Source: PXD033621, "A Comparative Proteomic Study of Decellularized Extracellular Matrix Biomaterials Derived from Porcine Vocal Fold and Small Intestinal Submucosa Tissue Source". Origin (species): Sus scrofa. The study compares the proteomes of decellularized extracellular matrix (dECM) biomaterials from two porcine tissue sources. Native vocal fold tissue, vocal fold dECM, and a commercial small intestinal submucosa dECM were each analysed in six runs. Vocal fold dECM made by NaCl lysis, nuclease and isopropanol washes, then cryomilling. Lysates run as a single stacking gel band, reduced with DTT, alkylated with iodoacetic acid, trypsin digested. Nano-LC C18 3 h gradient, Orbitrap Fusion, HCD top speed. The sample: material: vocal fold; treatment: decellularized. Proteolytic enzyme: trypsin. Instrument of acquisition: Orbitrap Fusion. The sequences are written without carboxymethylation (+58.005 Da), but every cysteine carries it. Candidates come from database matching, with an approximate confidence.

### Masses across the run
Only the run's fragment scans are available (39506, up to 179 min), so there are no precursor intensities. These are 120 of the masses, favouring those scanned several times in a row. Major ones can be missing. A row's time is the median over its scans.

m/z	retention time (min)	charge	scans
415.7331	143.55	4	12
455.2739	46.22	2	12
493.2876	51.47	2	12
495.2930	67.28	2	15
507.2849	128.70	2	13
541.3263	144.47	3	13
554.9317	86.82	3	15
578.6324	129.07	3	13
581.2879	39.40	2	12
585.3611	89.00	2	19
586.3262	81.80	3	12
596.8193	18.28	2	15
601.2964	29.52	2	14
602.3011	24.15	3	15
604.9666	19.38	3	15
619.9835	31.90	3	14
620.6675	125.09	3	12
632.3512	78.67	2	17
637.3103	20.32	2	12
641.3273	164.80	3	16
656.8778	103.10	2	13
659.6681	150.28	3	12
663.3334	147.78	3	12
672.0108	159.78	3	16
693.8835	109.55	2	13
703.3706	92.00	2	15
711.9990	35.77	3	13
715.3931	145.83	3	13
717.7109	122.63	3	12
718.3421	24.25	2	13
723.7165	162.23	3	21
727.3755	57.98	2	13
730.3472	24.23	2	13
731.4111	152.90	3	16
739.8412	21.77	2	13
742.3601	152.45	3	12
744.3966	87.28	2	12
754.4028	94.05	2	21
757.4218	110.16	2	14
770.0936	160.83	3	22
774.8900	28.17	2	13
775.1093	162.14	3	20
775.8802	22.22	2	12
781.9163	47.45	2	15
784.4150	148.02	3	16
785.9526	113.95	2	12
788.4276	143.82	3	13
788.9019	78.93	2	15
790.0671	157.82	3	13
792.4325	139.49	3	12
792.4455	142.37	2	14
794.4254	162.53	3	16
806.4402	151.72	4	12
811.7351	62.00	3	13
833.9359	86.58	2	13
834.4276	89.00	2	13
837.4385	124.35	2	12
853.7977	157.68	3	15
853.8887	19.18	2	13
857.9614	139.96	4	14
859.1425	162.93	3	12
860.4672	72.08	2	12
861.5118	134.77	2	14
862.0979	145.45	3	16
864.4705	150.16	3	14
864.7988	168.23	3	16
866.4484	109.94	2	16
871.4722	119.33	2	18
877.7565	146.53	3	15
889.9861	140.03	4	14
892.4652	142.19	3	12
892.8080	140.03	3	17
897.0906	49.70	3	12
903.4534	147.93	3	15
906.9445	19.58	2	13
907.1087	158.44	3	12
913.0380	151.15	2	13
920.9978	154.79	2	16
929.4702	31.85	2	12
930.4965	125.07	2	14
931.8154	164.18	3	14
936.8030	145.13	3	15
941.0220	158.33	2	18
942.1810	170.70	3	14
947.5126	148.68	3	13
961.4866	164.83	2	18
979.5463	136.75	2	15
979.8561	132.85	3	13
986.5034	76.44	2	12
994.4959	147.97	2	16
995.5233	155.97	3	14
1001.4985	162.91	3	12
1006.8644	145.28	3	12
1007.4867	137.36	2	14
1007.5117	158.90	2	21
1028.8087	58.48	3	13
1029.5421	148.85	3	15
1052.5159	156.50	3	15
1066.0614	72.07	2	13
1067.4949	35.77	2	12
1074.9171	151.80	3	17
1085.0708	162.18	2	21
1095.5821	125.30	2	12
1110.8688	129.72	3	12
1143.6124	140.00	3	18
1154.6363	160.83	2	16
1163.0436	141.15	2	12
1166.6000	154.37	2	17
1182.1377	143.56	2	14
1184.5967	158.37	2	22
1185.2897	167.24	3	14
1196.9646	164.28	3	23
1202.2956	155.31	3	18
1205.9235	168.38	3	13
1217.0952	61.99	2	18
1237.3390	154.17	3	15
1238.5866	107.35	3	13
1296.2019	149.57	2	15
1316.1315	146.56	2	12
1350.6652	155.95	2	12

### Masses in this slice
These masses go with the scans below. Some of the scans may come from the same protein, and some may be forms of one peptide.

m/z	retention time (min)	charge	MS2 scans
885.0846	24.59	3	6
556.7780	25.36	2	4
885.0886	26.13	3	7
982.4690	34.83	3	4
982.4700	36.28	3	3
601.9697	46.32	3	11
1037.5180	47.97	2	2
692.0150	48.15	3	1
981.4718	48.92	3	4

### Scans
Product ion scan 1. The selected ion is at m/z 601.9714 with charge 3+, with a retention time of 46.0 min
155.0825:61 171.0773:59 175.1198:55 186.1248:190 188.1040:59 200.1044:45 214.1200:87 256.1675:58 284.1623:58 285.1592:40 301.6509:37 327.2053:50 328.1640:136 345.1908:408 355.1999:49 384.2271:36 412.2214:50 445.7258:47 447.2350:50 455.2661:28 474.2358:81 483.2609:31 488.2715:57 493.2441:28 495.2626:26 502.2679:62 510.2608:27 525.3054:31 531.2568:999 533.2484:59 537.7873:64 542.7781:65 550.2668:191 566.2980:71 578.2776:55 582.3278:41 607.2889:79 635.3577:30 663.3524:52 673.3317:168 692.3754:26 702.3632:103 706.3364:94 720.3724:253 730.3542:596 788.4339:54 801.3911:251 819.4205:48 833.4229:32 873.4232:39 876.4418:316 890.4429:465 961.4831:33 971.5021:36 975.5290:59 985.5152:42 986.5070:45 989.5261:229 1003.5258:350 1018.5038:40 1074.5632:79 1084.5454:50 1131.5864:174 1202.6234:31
Interpreted peaks: [(531.2568, "y5"), (730.3542, "y8"), (890.4429, "b10"), (345.1908, "y3"), (1003.5258, "b11"), (720.3724, "b8"), (801.3911, "y9"), (550.2668, "b6"), (1131.5864, "b13"), (673.3317, "y7"), (328.1640, "y3-NH3"), (702.3632, "b8-H2O"), (474.2358, "y4"), (607.2889, "b7"), (1074.5632, "b12"), (566.2980, "P[+15.9949]GPQGL internal"), (542.7781, "y12++"), (155.0825, "b2"), (171.0773, "P[+15.9949]G internal"), (975.5290, "a11"), (284.1623, "GLP[+15.9949] internal"), (175.1198, "y1"), (412.2214, "QGLP[+15.9949] internal"), (1084.5454, "y12"), (355.1999, "P[+15.9949]GLA internal"), (986.5070, "b11-NH3"), (200.1044, "AGA internal"), (985.5152, "b11-H2O"), (873.4232, "b10-NH3"), (301.6509, "y6++"), (971.5021, "y11"), (833.4229, "b9"), (1202.6234, "b14"), (483.2609, "P[+15.9949]GLAGA internal"), (493.2441, "PP[+15.9949]GPQ internal"), (692.3754, "a8")]
Interpretation: GPP[+15.9949]GPQGLP[+15.9949]GLAGAAGEP[+15.9949]GR
Conf.: uncertain
Source protein: Collagen type III alpha 1 chain (COL3A1, A0A8D2BLC3), if the peptide is right

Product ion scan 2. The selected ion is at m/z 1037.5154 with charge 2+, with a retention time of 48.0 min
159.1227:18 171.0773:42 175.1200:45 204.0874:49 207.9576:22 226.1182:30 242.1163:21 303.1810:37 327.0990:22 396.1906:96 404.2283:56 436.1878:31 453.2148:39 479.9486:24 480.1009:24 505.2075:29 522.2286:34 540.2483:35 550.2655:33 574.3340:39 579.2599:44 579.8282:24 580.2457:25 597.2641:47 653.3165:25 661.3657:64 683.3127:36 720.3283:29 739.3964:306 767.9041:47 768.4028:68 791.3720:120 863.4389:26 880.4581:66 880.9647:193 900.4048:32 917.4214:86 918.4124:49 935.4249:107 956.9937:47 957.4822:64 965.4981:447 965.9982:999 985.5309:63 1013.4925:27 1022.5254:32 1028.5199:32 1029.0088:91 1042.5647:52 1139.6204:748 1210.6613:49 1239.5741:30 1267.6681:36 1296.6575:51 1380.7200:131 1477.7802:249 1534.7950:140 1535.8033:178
Interpreted peaks: [(965.9982, "y22++ 13C"), (1139.6204, "y13"), (965.4981, "y22++"), (739.3964, "y17++"), (1477.7802, "y17"), (1535.8033, "y18 13C"), (1534.7950, "y18"), (1380.7200, "y16"), (935.4249, "b11"), (396.1906, "P[+15.9949]GPQ internal"), (1029.0088, "precursor-NH3++"), (917.4214, "b11-H2O"), (768.4028, "y18++ 13C"), (880.4581, "y20++"), (661.3657, "y7"), (985.5309, "y11"), (404.2283, "y4"), (1042.5647, "y12"), (918.4124, "b11-NH3"), (1210.6613, "y14"), (767.9041, "y18++"), (956.9937, "y22-NH3++"), (597.2641, "b7"), (175.1200, "y1"), (579.2599, "b7-H2O"), (171.0773, "P[+15.9949]G internal"), (574.3340, "y6"), (303.1810, "y3"), (1267.6681, "y15"), (540.2483, "b6"), (522.2286, "b6-H2O"), (550.2655, "P[+15.9949]GPQGP internal"), (1028.5199, "precursor-H2O++"), (226.1182, "PQ internal"), (580.2457, "b7-NH3"), (242.1163, "P[+15.9949]GA internal")]
Interpretation: GSP[+15.9949]GPQGPP[+15.9949]GAPGPGGISGITGAR
Conf.: favoured
Source protein: Collagen type III alpha 1 chain (COL3A1, A0A8D2BLC3), if the peptide is right

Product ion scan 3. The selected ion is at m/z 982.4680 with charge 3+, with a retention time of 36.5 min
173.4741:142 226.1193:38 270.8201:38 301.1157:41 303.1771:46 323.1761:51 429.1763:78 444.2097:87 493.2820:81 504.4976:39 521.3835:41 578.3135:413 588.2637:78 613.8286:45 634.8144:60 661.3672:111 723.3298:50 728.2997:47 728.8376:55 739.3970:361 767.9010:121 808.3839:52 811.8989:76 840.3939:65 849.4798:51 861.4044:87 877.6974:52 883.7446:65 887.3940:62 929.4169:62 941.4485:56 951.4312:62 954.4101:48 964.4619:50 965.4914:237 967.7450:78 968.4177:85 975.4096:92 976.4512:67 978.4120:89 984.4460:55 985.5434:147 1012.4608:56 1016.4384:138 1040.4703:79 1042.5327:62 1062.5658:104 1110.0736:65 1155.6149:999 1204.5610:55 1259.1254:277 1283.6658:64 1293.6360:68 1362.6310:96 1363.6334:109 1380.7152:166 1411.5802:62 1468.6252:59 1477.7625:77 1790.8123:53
Interpreted peaks: none made
Interpretation: not identified

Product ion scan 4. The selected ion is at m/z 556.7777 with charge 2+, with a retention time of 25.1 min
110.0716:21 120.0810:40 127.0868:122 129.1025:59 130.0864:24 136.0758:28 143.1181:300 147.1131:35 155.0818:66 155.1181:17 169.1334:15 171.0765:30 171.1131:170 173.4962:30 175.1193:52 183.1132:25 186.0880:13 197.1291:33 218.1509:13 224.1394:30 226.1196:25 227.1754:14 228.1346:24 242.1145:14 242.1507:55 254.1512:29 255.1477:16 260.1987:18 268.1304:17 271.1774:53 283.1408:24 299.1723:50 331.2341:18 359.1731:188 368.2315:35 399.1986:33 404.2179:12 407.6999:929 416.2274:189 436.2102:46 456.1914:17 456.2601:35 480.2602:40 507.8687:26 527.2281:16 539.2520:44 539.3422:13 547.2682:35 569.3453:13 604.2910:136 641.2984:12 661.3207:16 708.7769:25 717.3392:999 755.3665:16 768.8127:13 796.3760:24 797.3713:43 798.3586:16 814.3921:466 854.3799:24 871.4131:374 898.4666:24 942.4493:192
Interpreted peaks: [(717.3392, "y7"), (407.6999, "y8++"), (814.3921, "y8"), (871.4131, "y9"), (143.1181, "a2"), (942.4493, "y10"), (416.2274, "y4"), (359.1731, "y7++"), (171.1131, "b2"), (604.2910, "y6"), (127.0868, "GP-CO internal"), (155.0818, "GP internal"), (242.1507, "b3"), (271.1774, "a4"), (175.1193, "y1"), (299.1723, "b4"), (436.2102, "y9++"), (797.3713, "y8-NH3"), (547.2682, "y5"), (399.1986, "y4-NH3"), (224.1394, "b3-H2O"), (171.0765, "P[+15.9949]G internal"), (226.1196, "AGP internal"), (854.3799, "y9-NH3"), (268.1304, "GPP[+15.9949] internal"), (242.1145, "P[+15.9949]GA internal")]
Interpretation: GLAGPP[+15.9949]GMP[+15.9949]GAR
Conf.: favoured
Source protein: Collagen type III alpha 1 chain (COL3A1, A0A8D2BLC3), if the peptide is right

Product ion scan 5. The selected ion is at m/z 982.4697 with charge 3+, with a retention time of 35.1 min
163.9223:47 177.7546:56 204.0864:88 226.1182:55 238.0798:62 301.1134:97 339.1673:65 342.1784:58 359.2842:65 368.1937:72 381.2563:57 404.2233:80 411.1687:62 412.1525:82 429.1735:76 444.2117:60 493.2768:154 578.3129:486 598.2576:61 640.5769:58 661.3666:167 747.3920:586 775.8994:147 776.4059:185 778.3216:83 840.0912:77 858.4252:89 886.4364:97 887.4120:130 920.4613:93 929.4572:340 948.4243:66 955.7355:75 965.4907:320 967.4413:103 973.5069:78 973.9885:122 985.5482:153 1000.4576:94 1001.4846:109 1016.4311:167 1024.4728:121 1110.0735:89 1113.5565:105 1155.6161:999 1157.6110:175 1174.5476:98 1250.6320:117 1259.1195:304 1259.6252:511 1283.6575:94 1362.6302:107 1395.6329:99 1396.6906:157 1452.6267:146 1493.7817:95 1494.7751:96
Interpreted peaks: [(1155.6161, "y13"), (747.3920, "y17++"), (1259.6252, "y28++ 13C"), (578.3129, "y13++"), (1259.1195, "y28++"), (776.4059, "y18++ 13C"), (661.3666, "y7"), (1396.6906, "y16"), (493.2768, "y11++"), (985.5482, "y11"), (775.8994, "y18++"), (1452.6267, "b16"), (1395.6329, "b15"), (301.1134, "b4"), (1494.7751, "y17 13C"), (1493.7817, "y17"), (1283.6575, "y15"), (412.1525, "b5-NH3"), (404.2233, "y4"), (973.5069, "y22++"), (429.1735, "b5"), (339.1673, "PP[+15.9949]GA internal"), (411.1687, "b5-H2O"), (226.1182, "PQ internal")]
Interpretation: GDAGQP[+15.9949]GEKGSP[+15.9949]GPQGPP[+15.9949]GAP[+15.9949]GPGGISGITGAR
Conf.: outside chance
Source protein: Collagen type III alpha 1 chain (COL3A1, A0A8D2BLC3), if the peptide is right

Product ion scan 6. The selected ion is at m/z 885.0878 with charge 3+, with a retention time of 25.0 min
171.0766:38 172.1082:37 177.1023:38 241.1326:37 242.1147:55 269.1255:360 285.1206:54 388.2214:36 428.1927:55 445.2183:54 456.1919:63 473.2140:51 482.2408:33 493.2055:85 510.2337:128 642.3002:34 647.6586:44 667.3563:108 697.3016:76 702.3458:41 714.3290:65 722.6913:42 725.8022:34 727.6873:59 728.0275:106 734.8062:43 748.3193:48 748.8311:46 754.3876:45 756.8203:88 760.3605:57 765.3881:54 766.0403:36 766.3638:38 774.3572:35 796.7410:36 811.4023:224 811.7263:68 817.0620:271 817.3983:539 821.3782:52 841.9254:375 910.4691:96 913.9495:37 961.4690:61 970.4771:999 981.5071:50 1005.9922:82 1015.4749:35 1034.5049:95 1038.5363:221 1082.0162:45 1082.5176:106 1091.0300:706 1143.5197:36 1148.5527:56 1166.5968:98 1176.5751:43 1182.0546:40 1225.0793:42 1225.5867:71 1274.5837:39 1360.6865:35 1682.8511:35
Interpreted peaks: [(970.4771, "y22++"), (1091.0300, "y25++"), (817.3983, "y28+++ 13C"), (841.9254, "y19++"), (269.1255, "PGN internal"), (817.0620, "y28+++"), (811.4023, "y9"), (1038.5363, "y12"), (510.2337, "PGNP[+15.9949]GA internal"), (667.3563, "y7"), (1082.5176, "y25-NH3++"), (1166.5968, "y13"), (910.4691, "y10"), (1034.5049, "y24++"), (1005.9922, "y23++"), (697.3016, "b8-NH3"), (1225.5867, "y28++ 13C"), (714.3290, "b8"), (456.1919, "b5-NH3"), (961.4690, "y22-H2O++"), (242.1147, "P[+15.9949]GA internal"), (285.1206, "GNP[+15.9949] internal"), (445.2183, "a5"), (473.2140, "b5"), (981.5071, "y11"), (754.3876, "y8"), (1082.0162, "y25-H2O++"), (1176.5751, "y27++"), (1225.0793, "y28++"), (177.1023, "a2"), (171.0766, "P[+15.9949]G internal"), (913.9495, "y21++"), (1682.8511, "y19"), (1360.6865, "y15")]
Interpretation: GFPGNP[+15.9949]GAP[+15.9949]GSPGPAGHQGAVGSP[+15.9949]GPAGPR
Conf.: favoured
Source protein: Collagen type III alpha 1 chain (COL3A1, A0A8D2BLC3), if the peptide is right

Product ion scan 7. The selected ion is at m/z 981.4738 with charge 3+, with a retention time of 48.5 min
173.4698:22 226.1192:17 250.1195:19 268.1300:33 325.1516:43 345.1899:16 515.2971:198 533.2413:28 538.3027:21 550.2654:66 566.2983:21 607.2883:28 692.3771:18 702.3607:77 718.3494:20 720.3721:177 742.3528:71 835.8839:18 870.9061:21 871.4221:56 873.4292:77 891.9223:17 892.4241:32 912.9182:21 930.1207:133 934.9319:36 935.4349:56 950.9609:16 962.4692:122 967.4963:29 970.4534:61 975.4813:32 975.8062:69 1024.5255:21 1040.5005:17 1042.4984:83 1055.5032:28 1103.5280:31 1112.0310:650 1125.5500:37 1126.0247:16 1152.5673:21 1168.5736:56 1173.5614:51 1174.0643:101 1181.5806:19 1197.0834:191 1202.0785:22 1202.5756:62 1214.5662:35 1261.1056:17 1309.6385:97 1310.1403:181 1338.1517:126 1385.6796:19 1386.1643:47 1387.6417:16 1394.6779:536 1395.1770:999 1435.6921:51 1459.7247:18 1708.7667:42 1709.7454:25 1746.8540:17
Interpreted peaks: [(1395.1770, "y30++ 13C"), (1112.0310, "y24++"), (1394.6779, "y30++"), (515.2971, "y5"), (1197.0834, "y26++"), (1310.1403, "y28++ 13C"), (720.3721, "b8"), (930.1207, "y30+++"), (1338.1517, "y29++"), (962.4692, "y31+++"), (1309.6385, "y28++"), (1042.4984, "y11"), (702.3607, "b8-H2O"), (742.3528, "y15++"), (975.8062, "precursor-NH3+++"), (550.2654, "b6"), (970.4534, "y21++"), (1168.5736, "y25++"), (935.4349, "y20++ 13C"), (1386.1643, "y30-NH3++"), (325.1516, "b4"), (934.9319, "y20++"), (1214.5662, "b27++"), (268.1300, "b3"), (975.4813, "precursor-H2O+++"), (1055.5032, "y23++"), (533.2413, "b6-NH3"), (607.2883, "b7"), (566.2983, "P[+15.9949]GPQGL internal"), (870.9061, "y18++"), (250.1195, "b3-H2O"), (1385.6796, "y30-H2O++"), (692.3771, "a8"), (1459.7247, "b17"), (226.1192, "PQ internal"), (1261.1056, "y27++"), (950.9609, "b21++"), (345.1899, "y3")]
Interpretation: GPP[+15.9949]GPQGLP[+15.9949]GLAGAAGEP[+15.9949]GRDGNPGSDGLP[+15.9949]GR
Conf.: favoured
Source protein: Collagen type III alpha 1 chain (COL3A1, A0A8D2BLC3), if the peptide is right

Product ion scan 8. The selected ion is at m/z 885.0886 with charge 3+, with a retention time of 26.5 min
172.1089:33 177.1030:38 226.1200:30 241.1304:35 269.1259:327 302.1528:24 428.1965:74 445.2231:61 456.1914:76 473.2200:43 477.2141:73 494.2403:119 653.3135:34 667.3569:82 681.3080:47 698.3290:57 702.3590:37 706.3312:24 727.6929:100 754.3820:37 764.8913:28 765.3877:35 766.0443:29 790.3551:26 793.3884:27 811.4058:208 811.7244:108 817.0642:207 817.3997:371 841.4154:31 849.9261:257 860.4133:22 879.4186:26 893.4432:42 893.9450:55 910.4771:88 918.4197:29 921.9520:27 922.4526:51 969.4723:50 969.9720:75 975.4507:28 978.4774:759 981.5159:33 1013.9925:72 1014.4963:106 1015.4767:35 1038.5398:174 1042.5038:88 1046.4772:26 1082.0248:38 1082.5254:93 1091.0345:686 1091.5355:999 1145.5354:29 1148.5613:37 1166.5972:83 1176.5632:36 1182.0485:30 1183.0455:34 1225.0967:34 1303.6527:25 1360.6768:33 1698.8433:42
Interpreted peaks: [(1091.5355, "y25++ 13C"), (978.4774, "y22++"), (1091.0345, "y25++"), (817.3997, "y28+++ 13C"), (269.1259, "PGN internal"), (849.9261, "y19++"), (811.4058, "y9"), (817.0642, "y28+++"), (1038.5398, "y12"), (494.2403, "PGNPGA internal"), (1014.4963, "y23++ 13C"), (1082.5254, "y25-NH3++"), (910.4771, "y10"), (1042.5038, "y24++"), (1166.5972, "y13"), (667.3569, "y7"), (456.1914, "b5-NH3"), (969.9720, "y22-NH3++"), (1013.9925, "y23++"), (445.2231, "a5"), (698.3290, "b8"), (893.9450, "y20++ 13C"), (922.4526, "y21++ 13C"), (969.4723, "y22-H2O++"), (681.3080, "b8-NH3"), (473.2200, "b5"), (893.4432, "y20++"), (1698.8433, "y19"), (177.1030, "a2"), (1082.0248, "y25-H2O++"), (754.3820, "y8"), (1176.5632, "y27++"), (765.3877, "y17++ 13C"), (1183.0455, "b28-NH3++"), (1225.0967, "y28++"), (981.5159, "y11"), (1360.6768, "y15"), (841.4154, "y19-NH3++"), (226.1200, "PGA internal"), (764.8913, "y17++"), (921.9520, "y21++"), (793.3884, "y18++"), (879.4186, "precursor-NH3+++"), (1303.6527, "y14"), (302.1528, "b3")]
Interpretation: GFPGNPGAP[+15.9949]GSP[+15.9949]GPAGHQGAVGSP[+15.9949]GPAGPR
Conf.: favoured
Source protein: Collagen type III alpha 1 chain (COL3A1, A0A8D2BLC3), if the peptide is right

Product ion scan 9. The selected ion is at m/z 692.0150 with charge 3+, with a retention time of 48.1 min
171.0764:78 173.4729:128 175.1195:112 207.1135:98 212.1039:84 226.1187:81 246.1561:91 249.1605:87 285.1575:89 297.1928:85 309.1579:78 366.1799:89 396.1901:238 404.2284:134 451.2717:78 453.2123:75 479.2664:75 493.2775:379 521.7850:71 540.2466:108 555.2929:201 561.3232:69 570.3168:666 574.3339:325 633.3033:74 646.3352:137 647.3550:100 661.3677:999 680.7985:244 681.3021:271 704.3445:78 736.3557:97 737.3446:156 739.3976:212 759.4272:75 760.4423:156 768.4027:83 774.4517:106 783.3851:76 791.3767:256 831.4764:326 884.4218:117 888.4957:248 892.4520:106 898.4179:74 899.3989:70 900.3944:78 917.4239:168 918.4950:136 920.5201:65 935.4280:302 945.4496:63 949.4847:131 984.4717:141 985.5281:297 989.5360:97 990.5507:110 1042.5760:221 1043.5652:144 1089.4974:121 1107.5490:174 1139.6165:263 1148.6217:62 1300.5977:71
Interpreted peaks: [(661.3677, "y7"), (570.3168, "y13++"), (493.2775, "y11++"), (831.4764, "y9"), (574.3339, "y6"), (935.4280, "b11"), (1139.6165, "y13"), (888.4957, "y10"), (396.1901, "P[+15.9949]GPQ internal"), (1042.5760, "y12"), (739.3976, "y17++"), (917.4239, "b11-H2O"), (404.2284, "y4"), (1089.4974, "b13"), (175.1195, "y1"), (540.2466, "b6"), (774.4517, "y8"), (246.1561, "y2"), (366.1799, "PGPGG internal"), (212.1039, "GPG internal"), (226.1187, "PQ internal"), (171.0764, "P[+15.9949]G internal"), (309.1579, "PGPG internal"), (453.2123, "P[+15.9949]GPQG internal"), (479.2664, "PGPGGI internal"), (521.7850, "y12++"), (1300.5977, "b16")]
Interpretation: GSP[+15.9949]GPQGPP[+15.9949]GAPGPGGISGITGAR
Conf.: favoured
Source protein: Collagen type III alpha 1 chain (COL3A1, A0A8D2BLC3), if the peptide is right

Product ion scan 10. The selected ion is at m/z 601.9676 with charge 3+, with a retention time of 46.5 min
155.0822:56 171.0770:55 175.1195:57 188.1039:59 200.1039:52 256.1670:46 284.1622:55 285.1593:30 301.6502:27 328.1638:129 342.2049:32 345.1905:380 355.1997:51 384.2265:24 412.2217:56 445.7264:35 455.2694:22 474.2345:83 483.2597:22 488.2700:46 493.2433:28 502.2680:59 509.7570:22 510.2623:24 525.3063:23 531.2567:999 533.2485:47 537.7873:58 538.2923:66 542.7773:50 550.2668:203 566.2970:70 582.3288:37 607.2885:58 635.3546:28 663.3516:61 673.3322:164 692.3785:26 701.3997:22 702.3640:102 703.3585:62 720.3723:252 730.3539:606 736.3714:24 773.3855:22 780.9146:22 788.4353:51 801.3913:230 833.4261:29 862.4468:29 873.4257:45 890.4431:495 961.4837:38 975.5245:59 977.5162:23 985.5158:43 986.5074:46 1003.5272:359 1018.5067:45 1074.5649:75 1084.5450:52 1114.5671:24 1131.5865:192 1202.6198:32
Interpreted peaks: [(531.2567, "y5"), (730.3539, "y8"), (890.4431, "b10"), (345.1905, "y3"), (1003.5272, "b11"), (720.3723, "b8"), (801.3913, "y9"), (550.2668, "b6"), (1131.5865, "b13"), (673.3322, "y7"), (328.1638, "y3-NH3"), (702.3640, "b8-H2O"), (474.2345, "y4"), (1074.5649, "b12"), (566.2970, "P[+15.9949]GPQGL internal"), (607.2885, "b7"), (175.1195, "y1"), (155.0822, "b2"), (412.2217, "QGLP[+15.9949] internal"), (171.0770, "P[+15.9949]G internal"), (284.1622, "GLP[+15.9949] internal"), (200.1039, "AGA internal"), (1084.5450, "y12"), (355.1997, "P[+15.9949]GLA internal"), (542.7773, "y12++"), (986.5074, "b11-NH3"), (985.5158, "b11-H2O"), (1202.6198, "b14"), (833.4261, "b9"), (862.4468, "a10"), (493.2433, "PP[+15.9949]GPQ internal"), (301.6502, "y6++"), (692.3785, "a8"), (1114.5671, "b13-NH3"), (483.2597, "P[+15.9949]GLAGA internal")]
Interpretation: GPP[+15.9949]GPQGLP[+15.9949]GLAGAAGEP[+15.9949]GR
Conf.: favoured
Source protein: Collagen type III alpha 1 chain (COL3A1, A0A8D2BLC3), if the peptide is right

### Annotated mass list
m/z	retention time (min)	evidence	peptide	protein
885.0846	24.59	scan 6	GFPGNP[+15.9949]GAP[+15.9949]GSPGPAGHQGAVGSP[+15.9949]GPAGPR (uncertain)	COL3A1, if the peptide is right
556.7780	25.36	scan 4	GLAGPP[+15.9949]GMP[+15.9949]GAR (uncertain)	COL3A1, if the peptide is right
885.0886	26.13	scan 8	GFPGNPGAP[+15.9949]GSP[+15.9949]GPAGHQGAVGSP[+15.9949]GPAGPR (uncertain)	COL3A1, if the peptide is right
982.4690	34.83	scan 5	GDAGQP[+15.9949]GEKGSP[+15.9949]GPQGPP[+15.9949]GAP[+15.9949]GPGGISGITGAR (only a guess)	COL3A1, if the peptide is right
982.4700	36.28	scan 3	unlabelled	-
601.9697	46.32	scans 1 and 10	GPP[+15.9949]GPQGLP[+15.9949]GLAGAAGEP[+15.9949]GR (uncertain)	COL3A1, if the peptide is right
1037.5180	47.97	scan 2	GSP[+15.9949]GPQGPP[+15.9949]GAPGPGGISGITGAR (uncertain)	COL3A1, if the peptide is right
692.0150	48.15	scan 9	GSP[+15.9949]GPQGPP[+15.9949]GAPGPGGISGITGAR (uncertain)	COL3A1, if the peptide is right
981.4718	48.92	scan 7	GPP[+15.9949]GPQGLP[+15.9949]GLAGAAGEP[+15.9949]GRDGNPGSDGLP[+15.9949]GR (uncertain)	COL3A1, if the peptide is right